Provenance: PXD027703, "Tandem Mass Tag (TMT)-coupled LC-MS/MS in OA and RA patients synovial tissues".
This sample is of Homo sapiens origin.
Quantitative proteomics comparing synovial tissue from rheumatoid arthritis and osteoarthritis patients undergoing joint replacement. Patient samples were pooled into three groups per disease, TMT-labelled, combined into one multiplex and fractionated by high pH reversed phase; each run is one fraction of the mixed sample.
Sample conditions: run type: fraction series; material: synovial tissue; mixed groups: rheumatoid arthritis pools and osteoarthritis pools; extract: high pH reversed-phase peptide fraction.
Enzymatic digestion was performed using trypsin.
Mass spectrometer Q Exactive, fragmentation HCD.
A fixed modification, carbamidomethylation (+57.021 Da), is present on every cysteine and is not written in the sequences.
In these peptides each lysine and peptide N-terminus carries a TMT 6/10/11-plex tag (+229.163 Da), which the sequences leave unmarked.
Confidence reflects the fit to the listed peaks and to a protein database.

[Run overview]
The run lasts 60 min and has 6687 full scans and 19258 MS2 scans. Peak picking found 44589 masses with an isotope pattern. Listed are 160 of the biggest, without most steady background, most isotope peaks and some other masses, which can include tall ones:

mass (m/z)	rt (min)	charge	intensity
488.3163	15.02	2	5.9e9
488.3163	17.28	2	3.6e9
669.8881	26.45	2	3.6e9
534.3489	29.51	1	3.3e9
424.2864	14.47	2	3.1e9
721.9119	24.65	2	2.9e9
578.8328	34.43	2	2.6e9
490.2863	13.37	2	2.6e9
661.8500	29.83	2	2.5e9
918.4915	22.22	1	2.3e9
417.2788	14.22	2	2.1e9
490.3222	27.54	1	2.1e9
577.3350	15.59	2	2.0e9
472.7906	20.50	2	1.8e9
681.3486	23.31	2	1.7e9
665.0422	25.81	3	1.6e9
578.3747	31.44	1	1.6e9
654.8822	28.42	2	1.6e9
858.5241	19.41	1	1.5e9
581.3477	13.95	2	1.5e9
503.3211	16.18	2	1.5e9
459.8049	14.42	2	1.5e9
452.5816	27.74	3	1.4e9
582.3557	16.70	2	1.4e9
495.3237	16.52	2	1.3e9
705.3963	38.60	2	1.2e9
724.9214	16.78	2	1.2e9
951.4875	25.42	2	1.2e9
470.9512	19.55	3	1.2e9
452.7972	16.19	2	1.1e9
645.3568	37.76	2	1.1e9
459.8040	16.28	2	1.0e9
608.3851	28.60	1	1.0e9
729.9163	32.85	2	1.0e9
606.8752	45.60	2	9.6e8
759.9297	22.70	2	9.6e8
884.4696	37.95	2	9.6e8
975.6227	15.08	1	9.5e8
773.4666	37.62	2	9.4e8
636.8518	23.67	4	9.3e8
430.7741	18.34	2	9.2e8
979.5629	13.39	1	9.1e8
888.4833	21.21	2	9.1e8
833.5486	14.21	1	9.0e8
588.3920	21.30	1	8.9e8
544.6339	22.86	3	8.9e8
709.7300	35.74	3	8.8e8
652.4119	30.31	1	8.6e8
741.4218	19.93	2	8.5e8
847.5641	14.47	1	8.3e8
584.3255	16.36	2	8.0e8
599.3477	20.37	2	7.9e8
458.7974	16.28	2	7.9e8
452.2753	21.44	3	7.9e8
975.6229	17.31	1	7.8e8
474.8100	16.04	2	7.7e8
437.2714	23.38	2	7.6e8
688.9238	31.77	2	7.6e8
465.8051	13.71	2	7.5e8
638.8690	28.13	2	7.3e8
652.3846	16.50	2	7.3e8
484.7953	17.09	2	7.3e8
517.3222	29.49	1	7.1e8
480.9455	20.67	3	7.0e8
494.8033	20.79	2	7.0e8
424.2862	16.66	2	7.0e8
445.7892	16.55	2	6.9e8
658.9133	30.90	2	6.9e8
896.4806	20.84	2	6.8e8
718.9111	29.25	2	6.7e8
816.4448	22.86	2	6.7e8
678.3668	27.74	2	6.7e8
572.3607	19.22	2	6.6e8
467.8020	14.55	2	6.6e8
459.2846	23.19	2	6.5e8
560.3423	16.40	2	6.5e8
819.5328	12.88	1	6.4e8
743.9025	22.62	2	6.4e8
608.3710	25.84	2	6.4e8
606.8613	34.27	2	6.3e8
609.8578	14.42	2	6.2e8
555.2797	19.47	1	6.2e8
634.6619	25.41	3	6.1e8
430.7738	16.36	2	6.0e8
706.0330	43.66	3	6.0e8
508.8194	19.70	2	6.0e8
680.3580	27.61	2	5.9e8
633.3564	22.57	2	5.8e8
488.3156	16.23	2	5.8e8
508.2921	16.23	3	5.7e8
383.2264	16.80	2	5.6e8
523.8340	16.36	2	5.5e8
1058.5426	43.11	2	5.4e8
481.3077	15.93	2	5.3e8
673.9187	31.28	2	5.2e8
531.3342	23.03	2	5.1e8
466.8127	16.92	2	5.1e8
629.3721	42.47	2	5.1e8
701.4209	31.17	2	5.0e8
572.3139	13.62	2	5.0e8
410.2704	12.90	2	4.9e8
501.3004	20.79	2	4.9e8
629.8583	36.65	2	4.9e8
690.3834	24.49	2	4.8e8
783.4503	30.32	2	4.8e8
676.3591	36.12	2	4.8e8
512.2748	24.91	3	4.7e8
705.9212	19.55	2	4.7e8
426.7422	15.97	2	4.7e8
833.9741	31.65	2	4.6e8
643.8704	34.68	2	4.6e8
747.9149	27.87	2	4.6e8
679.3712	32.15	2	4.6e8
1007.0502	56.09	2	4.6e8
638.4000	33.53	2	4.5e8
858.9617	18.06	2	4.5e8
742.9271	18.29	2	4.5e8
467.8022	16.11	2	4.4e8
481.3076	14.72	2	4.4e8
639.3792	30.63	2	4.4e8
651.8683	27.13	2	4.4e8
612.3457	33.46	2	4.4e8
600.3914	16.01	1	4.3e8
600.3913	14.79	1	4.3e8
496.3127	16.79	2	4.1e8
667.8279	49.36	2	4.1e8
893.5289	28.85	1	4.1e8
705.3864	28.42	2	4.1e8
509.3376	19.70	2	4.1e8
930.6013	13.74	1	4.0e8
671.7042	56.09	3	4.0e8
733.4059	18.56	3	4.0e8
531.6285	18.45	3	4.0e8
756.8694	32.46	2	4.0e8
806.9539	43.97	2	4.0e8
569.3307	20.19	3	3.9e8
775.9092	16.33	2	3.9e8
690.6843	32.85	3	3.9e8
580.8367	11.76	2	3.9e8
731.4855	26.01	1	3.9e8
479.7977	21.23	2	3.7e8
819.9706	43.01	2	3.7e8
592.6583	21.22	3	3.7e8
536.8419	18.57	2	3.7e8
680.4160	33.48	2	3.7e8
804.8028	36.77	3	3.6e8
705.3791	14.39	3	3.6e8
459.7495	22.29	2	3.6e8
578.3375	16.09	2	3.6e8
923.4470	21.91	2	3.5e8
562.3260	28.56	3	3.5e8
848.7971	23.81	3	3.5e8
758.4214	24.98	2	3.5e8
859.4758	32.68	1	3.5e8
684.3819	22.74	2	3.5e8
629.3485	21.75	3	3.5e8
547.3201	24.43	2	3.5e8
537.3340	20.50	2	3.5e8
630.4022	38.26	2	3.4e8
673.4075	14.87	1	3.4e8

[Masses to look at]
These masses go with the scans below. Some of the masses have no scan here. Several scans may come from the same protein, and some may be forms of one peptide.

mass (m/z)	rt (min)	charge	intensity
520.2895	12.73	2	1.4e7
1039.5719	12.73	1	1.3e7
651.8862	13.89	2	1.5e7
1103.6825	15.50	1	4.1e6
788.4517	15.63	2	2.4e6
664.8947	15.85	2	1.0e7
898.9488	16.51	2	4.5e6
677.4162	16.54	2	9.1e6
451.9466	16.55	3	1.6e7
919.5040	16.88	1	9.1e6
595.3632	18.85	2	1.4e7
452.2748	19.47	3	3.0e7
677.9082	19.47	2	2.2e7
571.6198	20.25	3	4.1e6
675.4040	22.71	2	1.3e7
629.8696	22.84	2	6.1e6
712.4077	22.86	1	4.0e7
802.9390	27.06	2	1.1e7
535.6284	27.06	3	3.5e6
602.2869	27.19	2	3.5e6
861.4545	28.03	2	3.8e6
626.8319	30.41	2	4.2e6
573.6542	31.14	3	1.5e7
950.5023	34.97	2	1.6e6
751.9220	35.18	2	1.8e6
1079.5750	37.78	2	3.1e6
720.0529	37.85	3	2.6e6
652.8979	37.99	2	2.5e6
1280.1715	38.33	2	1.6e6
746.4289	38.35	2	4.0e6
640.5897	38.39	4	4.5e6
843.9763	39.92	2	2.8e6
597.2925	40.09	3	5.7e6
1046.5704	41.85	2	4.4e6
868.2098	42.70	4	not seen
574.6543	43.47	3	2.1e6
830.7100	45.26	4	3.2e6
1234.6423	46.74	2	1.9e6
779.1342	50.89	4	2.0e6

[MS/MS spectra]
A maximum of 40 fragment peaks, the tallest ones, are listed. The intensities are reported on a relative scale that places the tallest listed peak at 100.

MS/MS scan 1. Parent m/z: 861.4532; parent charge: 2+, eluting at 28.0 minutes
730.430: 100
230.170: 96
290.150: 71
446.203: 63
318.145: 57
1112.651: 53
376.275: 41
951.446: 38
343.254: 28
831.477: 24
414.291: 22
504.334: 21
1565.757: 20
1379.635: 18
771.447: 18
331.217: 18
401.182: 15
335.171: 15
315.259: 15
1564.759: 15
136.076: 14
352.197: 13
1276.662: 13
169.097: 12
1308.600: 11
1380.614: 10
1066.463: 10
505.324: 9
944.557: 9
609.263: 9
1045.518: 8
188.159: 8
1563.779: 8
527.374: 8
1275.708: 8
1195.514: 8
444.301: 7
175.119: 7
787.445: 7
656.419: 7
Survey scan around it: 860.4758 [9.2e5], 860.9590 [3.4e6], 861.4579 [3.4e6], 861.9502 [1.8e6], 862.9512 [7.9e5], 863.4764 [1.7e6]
Shortlist:
#1 LALEDGCGPGPGPPR [90%]
From: E3 ubiquitin-protein ligase TRIM47 (TRIM47, Q96LD4)
Annotation: 175.119 = y1, 230.170 = cleaved tag, 315.259 = a1, 343.254 = b1, 352.197 = y3-NH3, 414.291 = b2, 527.374 = b3, 656.419 = b4, 771.447 = b5, 951.446 = y10, 1045.518 = b8, 1195.514 = y12, 1308.600 = y13, 1379.635 = y14

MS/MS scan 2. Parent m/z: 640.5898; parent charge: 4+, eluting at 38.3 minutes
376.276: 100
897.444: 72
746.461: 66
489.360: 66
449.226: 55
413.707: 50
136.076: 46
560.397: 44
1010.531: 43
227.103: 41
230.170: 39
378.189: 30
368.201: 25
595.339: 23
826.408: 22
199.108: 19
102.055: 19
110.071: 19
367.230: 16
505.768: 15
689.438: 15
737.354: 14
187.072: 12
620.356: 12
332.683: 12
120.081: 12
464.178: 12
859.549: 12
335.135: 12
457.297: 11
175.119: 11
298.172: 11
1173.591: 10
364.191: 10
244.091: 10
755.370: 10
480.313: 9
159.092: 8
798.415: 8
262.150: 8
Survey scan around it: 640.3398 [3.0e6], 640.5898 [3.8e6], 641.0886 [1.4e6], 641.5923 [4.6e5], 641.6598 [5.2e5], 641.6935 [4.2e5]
Shortlist:
#1 HIDCAAIYGNEPEIGEALK as its M+1 isotope [99%]
From: Aldo-keto reductase family 1 member A1 (AKR1A1, P14550)
Annotation: 102.055 = E immonium, 110.071 = H immonium, 136.076 = Y immonium, 187.072 = GE internal, 199.108 = EP-CO internal, 227.103 = EP internal, 230.170 = cleaved tag, 244.091 = NE internal, 298.172 = b3++, 335.135 = YGN internal, 367.230 = b1, 376.276 = y1, 378.189 = b4++, 413.707 = b5++, 449.226 = b6++, 464.178 = YGNE internal, 480.313 = b2, 489.360 = y2, 505.768 = b7++, 560.397 = y3, 595.339 = b3, 689.438 = y4, 737.354 = b11++, 746.461 = y5, 755.370 = b4, 798.415 = a5, 826.408 = b5, 859.549 = y6, 897.444 = b6, 1010.531 = b7, 1173.591 = b8

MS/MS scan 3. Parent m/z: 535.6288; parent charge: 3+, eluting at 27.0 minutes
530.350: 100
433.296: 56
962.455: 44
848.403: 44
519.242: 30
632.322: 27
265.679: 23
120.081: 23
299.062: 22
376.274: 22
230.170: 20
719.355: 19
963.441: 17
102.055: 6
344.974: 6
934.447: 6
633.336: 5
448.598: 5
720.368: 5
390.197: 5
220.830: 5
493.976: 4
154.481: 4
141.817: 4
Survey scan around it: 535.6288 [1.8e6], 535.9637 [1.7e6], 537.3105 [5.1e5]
Shortlist:
#1 CEISENIPGK [99%]
From: Myosin-binding protein C, slow-type (MYBPC1, Q00872)
Annotation: 102.055 = E immonium, 230.170 = cleaved tag, 265.679 = y3++, 376.274 = y1, 390.197 = b1, 433.296 = y2, 519.242 = b2, 530.350 = y3, 632.322 = b3, 719.355 = b4, 848.403 = b5, 934.447 = a6, 962.455 = b6

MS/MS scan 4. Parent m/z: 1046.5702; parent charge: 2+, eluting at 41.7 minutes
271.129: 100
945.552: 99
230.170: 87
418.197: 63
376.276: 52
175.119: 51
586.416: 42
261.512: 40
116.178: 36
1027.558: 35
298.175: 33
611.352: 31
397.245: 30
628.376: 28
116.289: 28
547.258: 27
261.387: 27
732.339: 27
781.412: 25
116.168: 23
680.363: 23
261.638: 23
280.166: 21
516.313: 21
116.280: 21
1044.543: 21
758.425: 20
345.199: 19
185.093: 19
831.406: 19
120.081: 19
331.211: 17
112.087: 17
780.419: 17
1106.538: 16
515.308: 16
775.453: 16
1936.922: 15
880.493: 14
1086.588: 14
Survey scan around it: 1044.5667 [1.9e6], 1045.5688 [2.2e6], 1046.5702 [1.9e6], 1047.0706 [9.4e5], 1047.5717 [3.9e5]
Shortlist:
#1 DSDGQVFGALASEPLK [90%]
From: Oxidation resistance protein 1 (OXR1, Q8N573)
Annotation: 120.081 = F immonium, 230.170 = cleaved tag, 345.199 = b1, 376.276 = y1, 547.258 = b3, 586.416 = y3, 732.339 = b5, 831.406 = b6, 1106.538 = b9

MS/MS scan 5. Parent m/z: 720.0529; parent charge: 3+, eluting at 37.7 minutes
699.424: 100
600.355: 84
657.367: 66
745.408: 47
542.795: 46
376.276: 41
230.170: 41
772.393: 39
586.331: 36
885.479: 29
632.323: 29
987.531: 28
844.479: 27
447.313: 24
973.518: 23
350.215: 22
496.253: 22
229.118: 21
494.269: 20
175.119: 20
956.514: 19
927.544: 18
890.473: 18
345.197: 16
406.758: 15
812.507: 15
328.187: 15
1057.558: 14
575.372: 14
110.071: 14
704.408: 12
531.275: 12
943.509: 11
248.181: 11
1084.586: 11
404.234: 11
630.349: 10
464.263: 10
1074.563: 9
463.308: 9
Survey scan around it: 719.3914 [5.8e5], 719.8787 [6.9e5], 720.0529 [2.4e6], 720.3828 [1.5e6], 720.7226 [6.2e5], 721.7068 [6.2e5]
Shortlist:
#1 DWTLVETPPGEEQAK [99%]
From: Myosin-binding protein C, slow-type (MYBPC1, Q00872)
Annotation: 230.170 = cleaved tag, 345.197 = b1, 376.276 = y1, 447.313 = y2, 494.269 = y7++, 531.275 = b2, 542.795 = y8++, 575.372 = y3, 632.323 = b3, 704.408 = y4, 745.408 = b4, 844.479 = b5, 890.473 = y6, 973.518 = b6, 987.531 = y7, 1074.563 = b7, 1084.586 = y8

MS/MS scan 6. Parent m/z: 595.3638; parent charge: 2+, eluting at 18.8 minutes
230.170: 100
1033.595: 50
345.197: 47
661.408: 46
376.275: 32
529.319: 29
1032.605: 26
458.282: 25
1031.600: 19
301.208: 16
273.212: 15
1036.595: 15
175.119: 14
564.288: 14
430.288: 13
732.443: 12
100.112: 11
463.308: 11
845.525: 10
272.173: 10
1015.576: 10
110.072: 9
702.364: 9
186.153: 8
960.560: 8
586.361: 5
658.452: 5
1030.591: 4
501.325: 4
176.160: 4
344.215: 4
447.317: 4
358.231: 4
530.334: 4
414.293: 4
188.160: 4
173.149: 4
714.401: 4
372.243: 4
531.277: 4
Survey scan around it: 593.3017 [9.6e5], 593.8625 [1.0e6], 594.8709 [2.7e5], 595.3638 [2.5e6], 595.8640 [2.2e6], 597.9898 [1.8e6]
Shortlist:
#1 DLAPTSK [95%]
From: Proteoglycan 4 (PRG4, Q92954)
Annotation: 230.170 = cleaved tag, 345.197 = b1, 376.275 = y1, 430.288 = a2, 458.282 = b2, 463.308 = y2, 501.325 = a3, 529.319 = b3, 586.361 = parent-H2O++, 661.408 = y4, 732.443 = y5, 845.525 = y6

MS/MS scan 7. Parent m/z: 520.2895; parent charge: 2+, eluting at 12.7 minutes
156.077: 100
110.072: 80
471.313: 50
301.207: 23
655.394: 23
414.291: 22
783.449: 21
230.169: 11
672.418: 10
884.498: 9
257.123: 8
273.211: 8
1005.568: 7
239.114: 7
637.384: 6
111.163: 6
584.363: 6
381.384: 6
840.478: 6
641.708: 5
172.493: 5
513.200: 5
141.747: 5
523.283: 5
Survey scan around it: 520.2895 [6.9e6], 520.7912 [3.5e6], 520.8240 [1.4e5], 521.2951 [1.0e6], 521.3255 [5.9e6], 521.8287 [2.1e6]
Shortlist:
#1 AIGPSQTH [99%]
From: Proteoglycan 4 (PRG4, Q92954)
Annotation: 110.072 = H immonium, 156.077 = y1, 230.169 = cleaved tag, 239.114 = y2-H2O, 257.123 = y2, 273.211 = a1, 301.207 = b1, 414.291 = b2, 471.313 = b3, 637.384 = b5-H2O, 655.394 = b5, 783.449 = b6, 884.498 = b7

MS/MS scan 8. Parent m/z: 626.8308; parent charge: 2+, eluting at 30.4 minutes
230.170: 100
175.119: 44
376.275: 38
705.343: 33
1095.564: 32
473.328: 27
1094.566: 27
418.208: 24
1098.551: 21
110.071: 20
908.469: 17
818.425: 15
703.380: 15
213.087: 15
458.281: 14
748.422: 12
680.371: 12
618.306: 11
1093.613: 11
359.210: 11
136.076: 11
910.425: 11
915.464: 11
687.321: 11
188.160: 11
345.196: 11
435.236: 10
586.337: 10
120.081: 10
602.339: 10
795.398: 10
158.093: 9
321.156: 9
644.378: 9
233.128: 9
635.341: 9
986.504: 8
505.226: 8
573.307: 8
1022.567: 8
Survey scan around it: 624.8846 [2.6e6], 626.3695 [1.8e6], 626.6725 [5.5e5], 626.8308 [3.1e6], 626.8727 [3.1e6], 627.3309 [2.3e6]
Shortlist:
#1 DCLSIPYR [99%]
From: DNA-dependent protein kinase catalytic subunit (PRKDC, P78527)
Annotation: 136.076 = Y immonium, 158.093 = y1-NH3, 175.119 = y1, 230.170 = cleaved tag, 321.156 = y2-NH3, 345.196 = b1, 418.208 = y3-NH3, 435.236 = y3, 505.226 = b2, 618.306 = b3, 635.341 = y5, 687.321 = b4-H2O, 705.343 = b4, 748.422 = y6, 818.425 = b5, 908.469 = y7, 915.464 = b6

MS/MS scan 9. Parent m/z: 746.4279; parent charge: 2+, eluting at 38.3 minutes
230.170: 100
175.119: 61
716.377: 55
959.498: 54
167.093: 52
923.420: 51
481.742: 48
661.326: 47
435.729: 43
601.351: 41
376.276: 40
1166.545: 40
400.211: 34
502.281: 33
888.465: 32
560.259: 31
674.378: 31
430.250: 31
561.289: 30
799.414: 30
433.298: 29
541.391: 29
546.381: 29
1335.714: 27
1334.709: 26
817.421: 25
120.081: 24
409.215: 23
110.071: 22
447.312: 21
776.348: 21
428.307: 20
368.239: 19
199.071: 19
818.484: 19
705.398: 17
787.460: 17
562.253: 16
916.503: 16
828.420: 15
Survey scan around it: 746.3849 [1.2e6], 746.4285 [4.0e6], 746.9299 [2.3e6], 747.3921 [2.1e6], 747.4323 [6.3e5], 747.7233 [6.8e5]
Shortlist:
#1 AEMLLEEAK [99%]
From: Laminin subunit beta-1 (LAMB1, P07942)
Annotation: 230.170 = cleaved tag, 376.276 = y1, 430.250 = b2, 447.312 = y2, 561.289 = b3, 674.378 = b4, 705.398 = y4, 787.460 = b5, 818.484 = y5, 916.503 = b6

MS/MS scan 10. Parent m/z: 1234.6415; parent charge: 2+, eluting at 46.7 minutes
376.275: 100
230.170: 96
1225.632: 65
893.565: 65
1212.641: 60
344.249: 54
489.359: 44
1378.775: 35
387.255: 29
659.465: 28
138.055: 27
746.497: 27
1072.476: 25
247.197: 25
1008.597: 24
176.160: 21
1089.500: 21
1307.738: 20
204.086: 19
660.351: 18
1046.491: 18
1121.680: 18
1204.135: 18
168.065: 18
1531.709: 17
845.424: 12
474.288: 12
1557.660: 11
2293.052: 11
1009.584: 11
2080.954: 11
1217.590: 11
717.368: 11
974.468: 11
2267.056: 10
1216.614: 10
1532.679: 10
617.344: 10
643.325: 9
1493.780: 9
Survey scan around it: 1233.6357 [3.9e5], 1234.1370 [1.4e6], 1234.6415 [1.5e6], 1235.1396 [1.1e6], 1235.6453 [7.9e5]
Shortlist:
#1 RSGEGQ[Deamidated]EDAGELDFSGLLK as its M+1 isotope [90%]
From: Myosin-binding protein C, slow-type (MYBPC1, Q00872)
Annotation: 230.170 = cleaved tag, 376.275 = y1, 489.359 = y2, 617.344 = y9-NH3++, 659.465 = y4, 746.497 = y5, 845.424 = b6, 893.565 = y6, 974.468 = b7, 1008.597 = y7, 1072.476 = b8-NH3, 1089.500 = b8, 1121.680 = y8, 1225.632 = parent-NH3++, 1307.738 = y10, 1378.775 = y11

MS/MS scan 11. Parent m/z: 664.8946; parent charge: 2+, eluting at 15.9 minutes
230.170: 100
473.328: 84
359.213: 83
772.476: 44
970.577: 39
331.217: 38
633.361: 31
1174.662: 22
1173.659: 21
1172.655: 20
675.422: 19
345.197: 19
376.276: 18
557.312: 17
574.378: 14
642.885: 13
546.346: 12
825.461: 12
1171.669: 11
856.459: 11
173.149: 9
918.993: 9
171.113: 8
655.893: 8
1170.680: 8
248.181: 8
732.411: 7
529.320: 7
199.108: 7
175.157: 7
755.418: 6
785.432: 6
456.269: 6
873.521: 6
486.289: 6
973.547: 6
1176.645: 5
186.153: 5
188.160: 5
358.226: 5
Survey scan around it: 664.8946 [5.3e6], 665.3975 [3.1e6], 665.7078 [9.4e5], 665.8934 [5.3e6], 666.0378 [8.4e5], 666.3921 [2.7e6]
Shortlist:
#1 EPTPTTPK [99%]
From: Proteoglycan 4 (PRG4, Q92954)
Annotation: 171.113 = PT-CO internal, 199.108 = PT internal, 230.170 = cleaved tag, 331.217 = a1, 359.213 = b1, 376.276 = y1, 456.269 = b2, 473.328 = y2, 529.320 = a3, 557.312 = b3, 574.378 = y3, 655.893 = parent-H2O++, 675.422 = y4, 755.418 = b5, 772.476 = y5, 856.459 = b6, 873.521 = y6, 970.577 = y7

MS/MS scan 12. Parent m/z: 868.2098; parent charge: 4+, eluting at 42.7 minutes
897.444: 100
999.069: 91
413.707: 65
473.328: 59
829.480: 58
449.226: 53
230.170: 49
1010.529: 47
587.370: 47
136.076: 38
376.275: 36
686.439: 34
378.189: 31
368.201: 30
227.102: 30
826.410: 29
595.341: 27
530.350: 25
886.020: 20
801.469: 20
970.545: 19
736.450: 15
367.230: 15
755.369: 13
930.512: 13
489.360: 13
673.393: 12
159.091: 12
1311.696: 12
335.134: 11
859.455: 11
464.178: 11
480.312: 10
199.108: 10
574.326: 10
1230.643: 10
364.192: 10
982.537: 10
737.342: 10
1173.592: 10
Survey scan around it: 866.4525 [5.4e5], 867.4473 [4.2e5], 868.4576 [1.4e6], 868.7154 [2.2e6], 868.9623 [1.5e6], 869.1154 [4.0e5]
Shortlist:
#1 HIDCAAIYGNEPEIGEALKEDVGPGK [98%]
From: Aldo-keto reductase family 1 member A1 (AKR1A1, P14550)
Annotation: 136.076 = Y immonium, 199.108 = EP-CO internal, 227.102 = EP internal, 230.170 = cleaved tag, 335.134 = YGN internal, 367.230 = b1, 376.275 = y1, 378.189 = b4++, 413.707 = b5++, 449.226 = b6++, 464.178 = YGNE internal, 480.312 = b2, 530.350 = y3, 587.370 = y4, 595.341 = b3, 686.439 = y5, 736.450 = y10++, 755.369 = b4, 801.469 = y6, 826.410 = b5, 829.480 = y12++, 886.020 = y13++, 897.444 = b6, 930.512 = y7, 982.537 = a7, 999.069 = y15++, 1010.529 = b7, 1173.592 = b8, 1230.643 = y19++

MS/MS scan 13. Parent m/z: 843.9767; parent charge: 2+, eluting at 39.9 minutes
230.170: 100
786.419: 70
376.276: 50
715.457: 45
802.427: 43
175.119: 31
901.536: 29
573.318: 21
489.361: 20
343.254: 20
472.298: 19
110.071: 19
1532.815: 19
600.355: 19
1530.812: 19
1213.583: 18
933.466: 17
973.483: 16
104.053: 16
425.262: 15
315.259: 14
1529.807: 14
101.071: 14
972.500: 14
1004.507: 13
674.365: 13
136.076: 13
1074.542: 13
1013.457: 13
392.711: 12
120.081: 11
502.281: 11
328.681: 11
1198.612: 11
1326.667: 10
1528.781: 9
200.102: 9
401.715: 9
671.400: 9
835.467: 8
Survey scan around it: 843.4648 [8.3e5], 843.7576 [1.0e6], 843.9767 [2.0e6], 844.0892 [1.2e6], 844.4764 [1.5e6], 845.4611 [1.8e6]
Shortlist:
#1 IEQADWPEIK [99%]
From: Hematopoietic prostaglandin D synthase (HPGDS, O60760)
Annotation: 101.071 = Q immonium, 200.102 = QA internal, 230.170 = cleaved tag, 315.259 = a1, 343.254 = b1, 376.276 = y1, 472.298 = b2, 489.361 = y2, 600.355 = b3, 671.400 = b4, 715.457 = y4, 786.419 = b5, 835.467 = parent-NH3++, 901.536 = y5, 972.500 = b6

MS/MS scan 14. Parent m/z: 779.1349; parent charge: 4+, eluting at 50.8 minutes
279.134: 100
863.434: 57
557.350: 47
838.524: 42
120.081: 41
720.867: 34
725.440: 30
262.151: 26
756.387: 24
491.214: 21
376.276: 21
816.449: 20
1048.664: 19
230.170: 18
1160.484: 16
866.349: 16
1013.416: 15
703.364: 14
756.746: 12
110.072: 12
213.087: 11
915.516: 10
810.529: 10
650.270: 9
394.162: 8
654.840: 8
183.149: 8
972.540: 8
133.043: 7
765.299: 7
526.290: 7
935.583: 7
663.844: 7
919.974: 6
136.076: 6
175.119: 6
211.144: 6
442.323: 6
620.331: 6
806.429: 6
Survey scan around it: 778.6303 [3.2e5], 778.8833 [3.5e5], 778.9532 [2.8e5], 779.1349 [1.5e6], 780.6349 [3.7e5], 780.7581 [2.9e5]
Shortlist:
#1 QRPPDLDTSSNAVDLLFFTDESGDSR as its M+2 isotope [99%]
From: Complement C1r subcomponent (C1R, P00736)
Annotation: 120.081 = F immonium, 175.119 = y1, 230.170 = cleaved tag, 262.151 = y2, 526.290 = b7++, 620.331 = b9++, 650.270 = y6, 654.840 = b10-H2O++, 663.844 = b10++, 720.867 = b11++, 756.387 = b12++, 765.299 = y7, 806.429 = b5-NH3, 863.434 = b14++, 866.349 = y8, 919.974 = b15++, 1013.416 = y9, 1160.484 = y10

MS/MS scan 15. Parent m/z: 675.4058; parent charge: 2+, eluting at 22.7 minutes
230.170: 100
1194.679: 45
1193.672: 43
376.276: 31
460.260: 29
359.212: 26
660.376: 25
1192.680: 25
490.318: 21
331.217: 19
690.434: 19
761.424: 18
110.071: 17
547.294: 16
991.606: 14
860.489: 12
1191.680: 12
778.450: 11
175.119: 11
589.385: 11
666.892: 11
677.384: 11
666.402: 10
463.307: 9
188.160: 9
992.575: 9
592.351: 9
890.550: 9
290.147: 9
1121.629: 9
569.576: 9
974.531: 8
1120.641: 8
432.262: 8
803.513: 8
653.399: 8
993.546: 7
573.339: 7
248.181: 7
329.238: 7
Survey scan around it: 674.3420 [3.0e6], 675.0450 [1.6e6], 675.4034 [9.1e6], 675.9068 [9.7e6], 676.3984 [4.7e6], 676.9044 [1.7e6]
Shortlist:
#1 ETSLTVNK [99%]
From: Proteoglycan 4 (PRG4, Q92954)
Annotation: 230.170 = cleaved tag, 331.217 = a1, 359.212 = b1, 376.276 = y1, 432.262 = a2, 460.260 = b2, 490.318 = y2, 547.294 = b3, 589.385 = y3, 660.376 = b4, 666.402 = parent-H2O++, 666.892 = parent-NH3++, 690.434 = y4, 761.424 = b5, 803.513 = y5, 860.489 = b6, 890.550 = y6, 974.531 = b7, 991.606 = y7

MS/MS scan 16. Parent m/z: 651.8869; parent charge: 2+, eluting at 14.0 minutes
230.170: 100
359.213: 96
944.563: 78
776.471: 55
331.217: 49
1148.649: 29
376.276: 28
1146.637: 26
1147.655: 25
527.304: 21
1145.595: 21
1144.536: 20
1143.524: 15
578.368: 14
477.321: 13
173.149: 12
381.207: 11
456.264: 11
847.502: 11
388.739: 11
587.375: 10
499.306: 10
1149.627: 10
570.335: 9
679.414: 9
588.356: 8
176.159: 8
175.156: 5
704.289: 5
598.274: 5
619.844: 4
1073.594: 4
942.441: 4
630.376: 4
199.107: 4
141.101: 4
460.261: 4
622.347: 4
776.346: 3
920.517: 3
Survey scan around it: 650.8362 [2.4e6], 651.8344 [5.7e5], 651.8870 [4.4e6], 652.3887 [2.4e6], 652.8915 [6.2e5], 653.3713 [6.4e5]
Shortlist:
#1 EPAPTTTK [99%]
From: Proteoglycan 4 (PRG4, Q92954)
Annotation: 199.107 = PT internal, 230.170 = cleaved tag, 331.217 = a1, 359.213 = b1, 376.276 = y1, 388.739 = y5++, 456.264 = b2, 477.321 = y2, 499.306 = a3, 527.304 = b3, 578.368 = y3, 679.414 = y4, 776.471 = y5, 847.502 = y6, 944.563 = y7

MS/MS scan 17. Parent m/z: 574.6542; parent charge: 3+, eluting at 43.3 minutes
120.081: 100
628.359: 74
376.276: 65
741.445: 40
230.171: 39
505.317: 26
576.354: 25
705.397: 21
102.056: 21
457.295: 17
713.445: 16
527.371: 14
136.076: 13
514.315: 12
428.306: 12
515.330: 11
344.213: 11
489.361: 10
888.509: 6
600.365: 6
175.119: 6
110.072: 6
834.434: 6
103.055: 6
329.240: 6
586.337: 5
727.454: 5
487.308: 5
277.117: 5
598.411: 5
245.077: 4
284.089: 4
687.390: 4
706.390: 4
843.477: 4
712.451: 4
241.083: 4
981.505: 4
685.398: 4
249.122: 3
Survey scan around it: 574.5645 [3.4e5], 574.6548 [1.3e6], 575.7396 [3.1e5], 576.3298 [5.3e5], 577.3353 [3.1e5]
Shortlist:
#1 NIGNLFEEAEK [99%]
From: Laminin subunit beta-1 (LAMB1, P07942)
Annotation: 102.056 = E immonium, 120.081 = F immonium, 230.171 = cleaved tag, 249.122 = FE-CO internal, 277.117 = FE internal, 344.213 = b1, 376.276 = y1, 457.295 = b2, 487.308 = y2-H2O, 505.317 = y2, 514.315 = b3, 576.354 = y3, 600.365 = a4, 628.359 = b4, 687.390 = y4-H2O, 705.397 = y4, 713.445 = a5, 741.445 = b5, 834.434 = y5, 888.509 = b6, 981.505 = y6

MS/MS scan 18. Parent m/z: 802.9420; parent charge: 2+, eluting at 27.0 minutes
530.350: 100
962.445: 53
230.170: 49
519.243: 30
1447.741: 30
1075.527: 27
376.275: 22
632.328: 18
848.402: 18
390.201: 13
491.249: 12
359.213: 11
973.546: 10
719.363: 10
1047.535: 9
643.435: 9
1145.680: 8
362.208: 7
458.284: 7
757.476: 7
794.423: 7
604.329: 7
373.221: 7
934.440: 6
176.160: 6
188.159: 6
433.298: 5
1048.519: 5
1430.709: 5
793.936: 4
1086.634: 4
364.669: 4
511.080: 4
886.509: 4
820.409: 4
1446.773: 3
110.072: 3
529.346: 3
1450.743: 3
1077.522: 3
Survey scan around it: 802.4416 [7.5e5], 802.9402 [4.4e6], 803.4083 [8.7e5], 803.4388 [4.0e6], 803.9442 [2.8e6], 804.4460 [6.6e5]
The same neutral mass as scan 3, at another charge and at about the same time. The peaks in common include scan 3's b2, b3, b4, b5, b6, y1, y2 and y3.
Shortlist:
#1 CEISENIPGK [99%]
From: Myosin-binding protein C, slow-type (MYBPC1, Q00872)
Annotation: 230.170 = cleaved tag, 362.208 = a1, 376.275 = y1, 390.201 = b1, 433.298 = y2, 491.249 = a2, 519.243 = b2, 530.350 = y3, 604.329 = a3, 632.328 = b3, 643.435 = y4, 719.363 = b4, 757.476 = y5, 793.936 = parent-H2O++, 794.423 = parent-NH3++, 820.409 = a5, 848.402 = b5, 962.445 = b6, 973.546 = y7, 1047.535 = a7, 1075.527 = b7, 1086.634 = y8

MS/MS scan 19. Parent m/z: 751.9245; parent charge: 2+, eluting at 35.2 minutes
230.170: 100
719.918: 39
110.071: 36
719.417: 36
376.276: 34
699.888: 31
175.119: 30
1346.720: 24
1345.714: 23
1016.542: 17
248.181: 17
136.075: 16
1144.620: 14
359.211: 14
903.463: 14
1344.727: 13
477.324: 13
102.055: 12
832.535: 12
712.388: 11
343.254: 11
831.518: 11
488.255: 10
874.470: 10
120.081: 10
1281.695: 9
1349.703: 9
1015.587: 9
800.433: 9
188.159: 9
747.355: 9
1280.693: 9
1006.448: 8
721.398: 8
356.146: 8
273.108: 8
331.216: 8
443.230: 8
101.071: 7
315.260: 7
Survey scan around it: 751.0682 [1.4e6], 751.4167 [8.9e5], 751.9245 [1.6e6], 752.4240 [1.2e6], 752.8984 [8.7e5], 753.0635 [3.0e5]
Shortlist:
#1 EEAATTALAGLAR [99%]
From: Multimerin-2 (MMRN2, Q9H8L6)
Annotation: 102.055 = E immonium, 175.119 = y1, 230.170 = cleaved tag, 331.216 = a1, 359.211 = b1, 488.255 = b2, 903.463 = b7, 1015.587 = y11, 1016.542 = b8

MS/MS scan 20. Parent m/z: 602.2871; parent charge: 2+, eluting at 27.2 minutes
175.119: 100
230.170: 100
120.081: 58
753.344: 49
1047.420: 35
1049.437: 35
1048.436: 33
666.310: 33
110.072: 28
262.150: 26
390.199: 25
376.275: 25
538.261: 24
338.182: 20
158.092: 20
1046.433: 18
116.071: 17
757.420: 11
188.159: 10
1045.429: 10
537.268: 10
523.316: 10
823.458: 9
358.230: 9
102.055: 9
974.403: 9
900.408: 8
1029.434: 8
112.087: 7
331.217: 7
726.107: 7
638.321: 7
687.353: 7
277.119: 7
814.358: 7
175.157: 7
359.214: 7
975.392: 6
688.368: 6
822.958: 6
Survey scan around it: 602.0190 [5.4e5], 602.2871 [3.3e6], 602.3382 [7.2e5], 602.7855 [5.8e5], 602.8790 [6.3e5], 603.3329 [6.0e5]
Shortlist:
#1 CFESFER [99%]
From: Proteoglycan 4 (PRG4, Q92954)
Annotation: 102.055 = E immonium, 112.087 = R-NH3 immonium, 120.081 = F immonium, 158.092 = y1-NH3, 175.119 = y1, 230.170 = cleaved tag, 277.119 = FE internal, 390.199 = b1, 537.268 = b2, 538.261 = y4, 638.321 = a3, 666.310 = b3, 753.344 = b4, 900.408 = b5

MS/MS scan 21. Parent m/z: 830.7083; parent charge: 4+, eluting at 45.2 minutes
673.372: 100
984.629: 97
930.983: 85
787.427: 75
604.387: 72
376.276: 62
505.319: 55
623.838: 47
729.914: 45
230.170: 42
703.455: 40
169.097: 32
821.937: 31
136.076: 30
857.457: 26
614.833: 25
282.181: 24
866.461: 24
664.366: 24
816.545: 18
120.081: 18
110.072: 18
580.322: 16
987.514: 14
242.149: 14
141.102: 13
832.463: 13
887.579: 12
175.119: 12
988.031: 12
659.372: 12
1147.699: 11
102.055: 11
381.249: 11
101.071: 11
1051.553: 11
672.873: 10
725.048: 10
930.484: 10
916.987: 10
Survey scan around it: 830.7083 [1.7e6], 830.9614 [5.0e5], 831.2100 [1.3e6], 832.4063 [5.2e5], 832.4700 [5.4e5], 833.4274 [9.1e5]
Shortlist:
#1 KEEENASVIDSAELQAYPALVVEK [99%]
From: DNA-dependent protein kinase catalytic subunit (PRKDC, P78527)
Annotation: 101.071 = Q immonium, 102.055 = E immonium, 136.076 = Y immonium, 141.102 = PA-CO internal, 169.097 = PA internal, 230.170 = cleaved tag, 242.149 = LQ internal, 282.181 = PAL internal, 376.276 = y1, 381.249 = PALV internal, 505.319 = y2, 580.322 = b6++, 604.387 = y3, 614.833 = b7-H2O++, 623.838 = b7++, 664.366 = b8-H2O++, 673.372 = b8++, 703.455 = y4, 729.914 = b9++, 787.427 = b10++, 816.545 = y5, 821.937 = b11-H2O++, 857.457 = b12-H2O++, 866.461 = b12++, 887.579 = y6, 930.983 = b13++, 984.629 = y7, 1051.553 = b15++, 1147.699 = y8

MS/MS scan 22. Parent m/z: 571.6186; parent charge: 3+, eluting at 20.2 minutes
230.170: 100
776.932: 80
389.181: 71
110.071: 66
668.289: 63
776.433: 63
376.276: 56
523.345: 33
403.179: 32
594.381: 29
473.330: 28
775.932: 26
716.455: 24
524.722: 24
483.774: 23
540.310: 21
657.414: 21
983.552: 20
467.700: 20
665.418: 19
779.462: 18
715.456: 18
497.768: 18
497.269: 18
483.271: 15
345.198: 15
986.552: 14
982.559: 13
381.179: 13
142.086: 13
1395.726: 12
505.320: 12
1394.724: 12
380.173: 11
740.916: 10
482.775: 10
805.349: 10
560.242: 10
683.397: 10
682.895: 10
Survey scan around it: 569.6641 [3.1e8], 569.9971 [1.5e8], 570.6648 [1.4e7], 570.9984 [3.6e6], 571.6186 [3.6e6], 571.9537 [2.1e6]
Shortlist:
#1 YCDHENAAFK [99%]
From: Torsin-1A-interacting protein 1 (TOR1AIP1, Q5JTV8) (or a close relative)
Annotation: 110.071 = H immonium, 230.170 = cleaved tag, 376.276 = y1, 403.179 = b4++, 467.700 = b5++, 523.345 = y2, 524.722 = b6++, 560.242 = b7++, 594.381 = y3, 665.418 = y4, 668.289 = b3, 779.462 = y5, 805.349 = b4

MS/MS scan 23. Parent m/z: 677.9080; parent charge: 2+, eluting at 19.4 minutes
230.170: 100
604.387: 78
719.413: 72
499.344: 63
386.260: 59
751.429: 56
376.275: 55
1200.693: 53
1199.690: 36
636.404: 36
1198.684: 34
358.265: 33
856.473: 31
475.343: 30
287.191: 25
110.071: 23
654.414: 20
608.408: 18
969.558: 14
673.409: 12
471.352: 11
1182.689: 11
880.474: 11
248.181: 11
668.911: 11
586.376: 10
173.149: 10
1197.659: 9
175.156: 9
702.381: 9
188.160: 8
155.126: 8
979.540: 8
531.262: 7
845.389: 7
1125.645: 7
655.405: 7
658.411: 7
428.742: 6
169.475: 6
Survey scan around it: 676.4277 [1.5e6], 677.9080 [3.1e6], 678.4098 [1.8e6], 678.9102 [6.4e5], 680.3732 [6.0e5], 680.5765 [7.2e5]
Shortlist:
#1 GVLHN[Deamidated]EVK [99%]
From: Proteoglycan 4 (PRG4, Q92954)
Annotation: 110.071 = H immonium, 230.170 = cleaved tag, 287.191 = b1, 358.265 = a2, 376.275 = y1, 386.260 = b2, 428.742 = y5++, 471.352 = a3, 475.343 = y2, 499.344 = b3, 586.376 = y3-H2O, 604.387 = y3, 608.408 = a4, 636.404 = b4, 702.381 = y4-NH3, 719.413 = y4, 751.429 = b5, 856.473 = y5, 880.474 = b6, 969.558 = y6, 979.540 = b7

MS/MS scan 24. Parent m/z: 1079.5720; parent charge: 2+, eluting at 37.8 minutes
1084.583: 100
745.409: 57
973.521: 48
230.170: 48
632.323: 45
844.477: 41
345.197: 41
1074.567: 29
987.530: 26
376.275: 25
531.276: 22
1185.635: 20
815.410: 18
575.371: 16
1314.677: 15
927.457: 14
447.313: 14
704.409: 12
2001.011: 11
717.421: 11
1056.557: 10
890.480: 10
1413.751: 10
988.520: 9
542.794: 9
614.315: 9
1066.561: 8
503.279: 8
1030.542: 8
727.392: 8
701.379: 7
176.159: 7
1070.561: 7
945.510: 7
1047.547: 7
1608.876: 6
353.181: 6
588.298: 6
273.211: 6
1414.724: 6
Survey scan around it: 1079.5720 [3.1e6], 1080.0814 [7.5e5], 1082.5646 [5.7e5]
Same neutral mass as scan 5, in a different charge state and at about the same time. The peaks in common include scan 5's y1, y2, y3, y4, y6, y7, y8 and y8++.
Shortlist:
#1 DWTLVETPPGEEQAK [99%]
From: Myosin-binding protein C, slow-type (MYBPC1, Q00872)
Annotation: 230.170 = cleaved tag, 345.197 = b1, 353.181 = TPPG internal, 376.275 = y1, 447.313 = y2, 503.279 = a2, 531.276 = b2, 542.794 = y8++, 575.371 = y3, 614.315 = b3-H2O, 632.323 = b3, 704.409 = y4, 727.392 = b4-H2O, 745.409 = b4, 844.477 = b5, 890.480 = y6, 973.521 = b6, 987.530 = y7, 1056.557 = b7-H2O, 1070.561 = parent-H2O++, 1074.567 = b7, 1084.583 = y8, 1185.635 = y9, 1314.677 = y10, 1413.751 = y11

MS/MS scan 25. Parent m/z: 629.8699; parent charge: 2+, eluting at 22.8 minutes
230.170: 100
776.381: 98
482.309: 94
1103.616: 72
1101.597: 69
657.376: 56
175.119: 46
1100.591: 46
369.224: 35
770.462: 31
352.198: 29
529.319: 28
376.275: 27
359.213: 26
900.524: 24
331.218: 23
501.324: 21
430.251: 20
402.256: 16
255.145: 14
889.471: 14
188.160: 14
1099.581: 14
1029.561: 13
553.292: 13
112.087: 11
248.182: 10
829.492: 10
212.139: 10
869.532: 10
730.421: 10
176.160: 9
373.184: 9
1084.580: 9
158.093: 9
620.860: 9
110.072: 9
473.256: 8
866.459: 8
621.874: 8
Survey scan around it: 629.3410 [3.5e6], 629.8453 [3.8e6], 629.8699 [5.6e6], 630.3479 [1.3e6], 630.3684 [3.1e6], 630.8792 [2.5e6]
Shortlist:
#1 EAVQLVNTR [99%]
From: Delta-1-pyrroline-5-carboxylate synthase (ALDH18A1, P54886)
Annotation: 112.087 = R-NH3 immonium, 158.093 = y1-NH3, 175.119 = y1, 230.170 = cleaved tag, 331.218 = a1, 359.213 = b1, 373.184 = y3-NH3, 402.256 = a2, 430.251 = b2, 501.324 = a3, 529.319 = b3, 620.860 = parent-H2O++, 657.376 = b4, 730.421 = y6, 770.462 = b5, 829.492 = y7, 869.532 = b6, 900.524 = y8
Looks chimeric with: TAVCDIPPR, 2+, precursor 629.34. Ions: 369.224 = y3, 482.309 = y4, 776.381 = b5, 889.471 = b6

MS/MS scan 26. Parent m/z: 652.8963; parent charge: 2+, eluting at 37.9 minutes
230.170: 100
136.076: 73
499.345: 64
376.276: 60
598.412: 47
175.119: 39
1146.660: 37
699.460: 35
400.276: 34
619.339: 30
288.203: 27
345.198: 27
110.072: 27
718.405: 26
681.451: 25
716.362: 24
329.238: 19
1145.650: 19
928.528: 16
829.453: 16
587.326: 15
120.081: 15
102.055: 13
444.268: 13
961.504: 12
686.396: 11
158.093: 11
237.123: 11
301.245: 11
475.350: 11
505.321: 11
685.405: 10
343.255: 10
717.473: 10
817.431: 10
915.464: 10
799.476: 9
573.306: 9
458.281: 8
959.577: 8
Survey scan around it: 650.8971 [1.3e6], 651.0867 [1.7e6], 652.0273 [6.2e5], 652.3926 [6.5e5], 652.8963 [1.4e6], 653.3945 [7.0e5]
Shortlist:
#1 DLEELVK as its M+1 isotope [90%]
Annotation: 102.055 = E immonium, 230.170 = cleaved tag, 345.198 = b1, 376.276 = y1, 458.281 = b2, 475.350 = y2, 587.326 = b3, 699.460 = y4-H2O, 716.362 = b4, 717.473 = y4, 829.453 = b5, 928.528 = b6

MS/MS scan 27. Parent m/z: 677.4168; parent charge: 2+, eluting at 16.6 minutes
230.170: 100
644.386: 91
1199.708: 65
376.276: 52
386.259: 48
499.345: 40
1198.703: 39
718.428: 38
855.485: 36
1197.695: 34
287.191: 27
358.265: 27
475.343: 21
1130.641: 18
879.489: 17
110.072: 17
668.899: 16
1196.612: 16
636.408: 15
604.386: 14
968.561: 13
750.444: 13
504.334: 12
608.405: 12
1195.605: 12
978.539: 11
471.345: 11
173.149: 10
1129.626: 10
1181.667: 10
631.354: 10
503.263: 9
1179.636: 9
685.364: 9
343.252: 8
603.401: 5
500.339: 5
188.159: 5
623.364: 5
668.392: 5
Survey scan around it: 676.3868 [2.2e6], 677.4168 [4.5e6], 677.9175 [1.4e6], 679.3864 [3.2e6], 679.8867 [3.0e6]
Relative to scan 23, this peptide measures about 0.98 Da lighter. The peaks in common include scan 23's b1, b2, b3, b4, y1, y2 and y3. Moved by the same mass: that scan's b5 to 750.444, b6 to 879.489, y4 to 718.428, y5 to 855.485, y6 to 968.561.
Shortlist:
#1 GVLHNEVK [99%]
From: Proteoglycan 4 (PRG4, Q92954)
Annotation: 110.072 = H immonium, 230.170 = cleaved tag, 287.191 = b1, 358.265 = a2, 376.276 = y1, 386.259 = b2, 471.345 = a3, 475.343 = y2, 499.345 = b3, 604.386 = y3, 608.405 = a4, 636.408 = b4, 668.899 = parent-NH3++, 718.428 = y4, 750.444 = b5, 855.485 = y5, 879.489 = b6, 968.561 = y6

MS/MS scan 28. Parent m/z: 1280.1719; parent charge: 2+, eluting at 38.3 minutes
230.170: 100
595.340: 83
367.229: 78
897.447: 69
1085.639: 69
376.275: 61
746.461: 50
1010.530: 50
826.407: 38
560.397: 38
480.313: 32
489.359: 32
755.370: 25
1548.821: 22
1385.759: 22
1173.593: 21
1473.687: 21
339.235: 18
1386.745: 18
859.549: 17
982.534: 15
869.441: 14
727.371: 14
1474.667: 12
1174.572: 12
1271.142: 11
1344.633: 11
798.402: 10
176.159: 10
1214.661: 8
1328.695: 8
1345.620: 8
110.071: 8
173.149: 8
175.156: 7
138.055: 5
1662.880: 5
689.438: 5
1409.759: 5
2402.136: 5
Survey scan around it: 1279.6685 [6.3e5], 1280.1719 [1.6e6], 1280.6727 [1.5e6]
Shortlist:
#1 HIDCAAIYGNEPEIGEALK as its M+1 isotope [99%]
From: Aldo-keto reductase family 1 member A1 (AKR1A1, P14550)
Annotation: 110.071 = H immonium, 230.170 = cleaved tag, 339.235 = a1, 367.229 = b1, 376.275 = y1, 480.313 = b2, 489.359 = y2, 560.397 = y3, 595.340 = b3, 689.438 = y4, 727.371 = a4, 746.461 = y5, 755.370 = b4, 826.407 = b5, 859.549 = y6, 897.447 = b6, 982.534 = a7, 1010.530 = b7, 1085.639 = y8, 1173.593 = b8, 1271.142 = parent-NH3++, 1385.759 = y11, 1473.687 = b11, 1548.821 = y12

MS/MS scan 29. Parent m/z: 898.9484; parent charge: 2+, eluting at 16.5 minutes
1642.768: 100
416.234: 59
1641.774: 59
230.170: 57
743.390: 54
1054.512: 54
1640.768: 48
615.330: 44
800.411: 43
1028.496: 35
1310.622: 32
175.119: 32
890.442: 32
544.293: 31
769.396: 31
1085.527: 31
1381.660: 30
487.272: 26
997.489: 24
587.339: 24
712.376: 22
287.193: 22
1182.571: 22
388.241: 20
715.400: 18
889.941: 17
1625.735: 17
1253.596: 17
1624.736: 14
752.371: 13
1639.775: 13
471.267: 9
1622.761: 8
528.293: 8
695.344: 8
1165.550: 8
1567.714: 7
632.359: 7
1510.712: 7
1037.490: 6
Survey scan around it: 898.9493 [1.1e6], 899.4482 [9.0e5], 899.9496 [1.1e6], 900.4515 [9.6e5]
Shortlist:
#1 GEAGAQGPMGPSGPAGAR [99%]
From: Collagen alpha-1(II) chain (COL2A1, P02458)
Annotation: 175.119 = y1, 230.170 = cleaved tag, 287.193 = b1, 388.241 = a2, 416.234 = b2, 471.267 = y5, 487.272 = b3, 528.293 = y6, 544.293 = b4, 587.339 = a5, 615.330 = b5, 695.344 = y8-NH3, 712.376 = y8, 743.390 = b6, 752.371 = y9-NH3, 769.396 = y9, 800.411 = b7, 889.941 = parent-H2O++, 890.442 = parent-NH3++, 997.489 = y11, 1028.496 = b9, 1037.490 = y12-NH3, 1054.512 = y12, 1085.527 = b10, 1165.550 = b11-NH3, 1182.571 = b11, 1253.596 = y14, 1310.622 = y15, 1381.660 = y16, 1510.712 = y17

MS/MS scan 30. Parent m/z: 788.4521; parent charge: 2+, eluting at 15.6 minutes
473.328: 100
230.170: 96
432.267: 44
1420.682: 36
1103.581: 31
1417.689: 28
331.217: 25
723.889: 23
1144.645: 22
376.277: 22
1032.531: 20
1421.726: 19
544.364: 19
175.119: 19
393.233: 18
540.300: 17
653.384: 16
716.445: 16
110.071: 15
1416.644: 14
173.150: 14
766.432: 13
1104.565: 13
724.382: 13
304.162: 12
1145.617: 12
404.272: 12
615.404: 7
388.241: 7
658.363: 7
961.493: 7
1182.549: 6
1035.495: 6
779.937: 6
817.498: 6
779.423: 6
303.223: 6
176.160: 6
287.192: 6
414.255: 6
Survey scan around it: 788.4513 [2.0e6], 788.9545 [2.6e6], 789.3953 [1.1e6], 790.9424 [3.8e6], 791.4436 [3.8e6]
Shortlist:
#1 TTPETTTAAPK [99%]
From: Proteoglycan 4 (PRG4, Q92954)
Annotation: 230.170 = cleaved tag, 303.223 = a1, 331.217 = b1, 376.277 = y1, 404.272 = a2, 414.255 = b2-H2O, 432.267 = b2, 473.328 = y2, 544.364 = y3, 615.404 = y4, 658.363 = b4, 716.445 = y5, 779.937 = parent-NH3++, 817.498 = y6, 961.493 = b7, 1032.531 = b8, 1103.581 = b9, 1144.645 = y9

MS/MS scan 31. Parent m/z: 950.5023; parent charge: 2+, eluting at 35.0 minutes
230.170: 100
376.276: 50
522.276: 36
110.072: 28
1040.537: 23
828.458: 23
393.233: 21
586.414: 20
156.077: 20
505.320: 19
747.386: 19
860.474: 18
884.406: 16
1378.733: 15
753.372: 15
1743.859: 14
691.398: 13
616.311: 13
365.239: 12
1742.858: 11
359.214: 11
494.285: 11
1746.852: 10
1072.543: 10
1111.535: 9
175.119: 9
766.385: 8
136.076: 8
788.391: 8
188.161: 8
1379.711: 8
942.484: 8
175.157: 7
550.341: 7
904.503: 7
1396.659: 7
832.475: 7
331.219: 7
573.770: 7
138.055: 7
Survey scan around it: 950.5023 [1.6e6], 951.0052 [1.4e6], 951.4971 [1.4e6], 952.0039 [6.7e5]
Shortlist:
#1 YEPQLPDHWEK [99%]
From: Laminin subunit beta-1 (LAMB1, P07942)
Annotation: 110.072 = H immonium, 136.076 = Y immonium, 230.170 = cleaved tag, 365.239 = a1, 376.276 = y1, 393.233 = b1, 494.285 = a2, 505.320 = y2, 522.276 = b2, 691.398 = y3, 747.386 = b4, 828.458 = y4, 832.475 = a5, 860.474 = b5, 1040.537 = y6, 1072.543 = b7, 1378.733 = y9

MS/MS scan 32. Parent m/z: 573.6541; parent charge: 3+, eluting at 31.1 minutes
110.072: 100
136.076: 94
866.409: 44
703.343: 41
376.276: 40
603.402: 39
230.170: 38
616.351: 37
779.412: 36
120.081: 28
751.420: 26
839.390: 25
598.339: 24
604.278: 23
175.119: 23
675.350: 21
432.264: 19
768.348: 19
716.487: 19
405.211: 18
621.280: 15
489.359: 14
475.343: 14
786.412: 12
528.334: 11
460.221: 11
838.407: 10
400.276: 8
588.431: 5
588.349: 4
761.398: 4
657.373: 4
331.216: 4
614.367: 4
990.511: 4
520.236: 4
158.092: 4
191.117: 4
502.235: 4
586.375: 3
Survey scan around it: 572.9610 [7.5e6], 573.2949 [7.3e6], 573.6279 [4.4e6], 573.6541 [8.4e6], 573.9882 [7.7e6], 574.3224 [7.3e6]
Shortlist:
#1 DDSGVYHINLK [99%]
From: Myosin-binding protein C, slow-type (MYBPC1, Q00872)
Annotation: 110.072 = H immonium, 136.076 = Y immonium, 230.170 = cleaved tag, 376.276 = y1, 460.221 = b2, 489.359 = y2, 502.235 = b7++, 586.375 = y3-NH3, 603.402 = y3, 604.278 = b4, 675.350 = a5, 703.343 = b5, 716.487 = y4, 838.407 = a6, 866.409 = b6

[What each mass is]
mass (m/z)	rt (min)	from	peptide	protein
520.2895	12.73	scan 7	AIGPSQTH	PRG4
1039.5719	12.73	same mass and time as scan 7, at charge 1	AIGPSQTH	PRG4
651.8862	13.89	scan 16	EPAPTTTK	PRG4
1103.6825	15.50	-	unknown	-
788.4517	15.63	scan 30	TTPETTTAAPK	PRG4
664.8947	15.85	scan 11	EPTPTTPK	PRG4
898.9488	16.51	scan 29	GEAGAQGPMGPSGPAGAR	COL2A1
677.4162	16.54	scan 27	GVLHNEVK	PRG4
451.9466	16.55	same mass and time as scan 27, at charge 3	GVLHNEVK	PRG4
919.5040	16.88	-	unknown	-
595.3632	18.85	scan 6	DLAPTSK	PRG4
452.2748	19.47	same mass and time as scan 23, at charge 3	GVLHN[Deamidated]EVK	PRG4
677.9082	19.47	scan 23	GVLHN[Deamidated]EVK	PRG4
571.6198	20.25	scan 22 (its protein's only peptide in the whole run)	YCDHENAAFK	TOR1AIP1 (or a close relative) (rests on one peptide)
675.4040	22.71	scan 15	ETSLTVNK	PRG4
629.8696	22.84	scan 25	EAVQLVNTR	ALDH18A1
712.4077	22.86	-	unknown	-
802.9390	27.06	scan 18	CEISENIPGK	MYBPC1
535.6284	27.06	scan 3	CEISENIPGK	MYBPC1
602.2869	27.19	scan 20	CFESFER	PRG4
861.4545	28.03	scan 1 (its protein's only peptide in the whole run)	LALEDGCGPGPGPPR	TRIM47 (rests on one peptide)
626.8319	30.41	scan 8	DCLSIPYR	PRKDC
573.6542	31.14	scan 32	DDSGVYHINLK	MYBPC1
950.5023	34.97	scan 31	YEPQLPDHWEK	LAMB1
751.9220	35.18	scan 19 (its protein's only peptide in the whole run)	EEAATTALAGLAR	MMRN2 (rests on one peptide)
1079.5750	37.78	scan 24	DWTLVETPPGEEQAK	MYBPC1
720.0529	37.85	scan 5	DWTLVETPPGEEQAK	MYBPC1
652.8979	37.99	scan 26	DLEELVK as its M+1 isotope	-
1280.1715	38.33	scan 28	HIDCAAIYGNEPEIGEALK as its M+1 isotope	AKR1A1
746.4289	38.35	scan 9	AEMLLEEAK	LAMB1
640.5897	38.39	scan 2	HIDCAAIYGNEPEIGEALK as its M+1 isotope	AKR1A1
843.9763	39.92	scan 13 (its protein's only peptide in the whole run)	IEQADWPEIK	HPGDS (rests on one peptide)
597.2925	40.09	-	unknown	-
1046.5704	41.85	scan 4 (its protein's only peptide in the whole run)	DSDGQVFGALASEPLK	OXR1 (rests on one peptide)
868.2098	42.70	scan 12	HIDCAAIYGNEPEIGEALKEDVGPGK	AKR1A1
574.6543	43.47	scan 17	NIGNLFEEAEK	LAMB1
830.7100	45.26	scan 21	KEEENASVIDSAELQAYPALVVEK	PRKDC
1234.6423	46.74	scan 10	RSGEGQ[Deamidated]EDAGELDFSGLLK as its M+1 isotope	MYBPC1
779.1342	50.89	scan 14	QRPPDLDTSSNAVDLLFFTDESGDSR as its M+2 isotope	C1R

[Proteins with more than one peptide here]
- Scans 2, 12 and 28: 2 peptides of Aldo-keto reductase family 1 member A1 (AKR1A1, P14550). These scans cover residues 43-68 of its 325 residues.
- Scans 3, 5, 10, 18, 24 and 32: 4 peptides of Myosin-binding protein C, slow-type (MYBPC1, Q00872). These scans cover residues 35-49, 177-195, 454-463 and 592-602 of its 1141 residues.
- Scans 6, 7, 11, 15, 16, 20, 23, 27 and 30: 8 peptides of Proteoglycan 4 (PRG4, Q92954). These scans cover residues 74-80, 273-280, 320-326, 349-356, 380-387, 926-936, 1307-1314 and 1331-1338 of its 1404 residues.
- Scans 8 and 21: 2 peptides of DNA-dependent protein kinase catalytic subunit (PRKDC, P78527). These scans cover residues 2247-2254 and 3426-3449 of its 4128 residues.
- Scans 9, 17 and 31: 3 peptides of Laminin subunit beta-1 (LAMB1, P07942). These scans cover residues 616-626, 1245-1255 and 1571-1579 of its 1786 residues.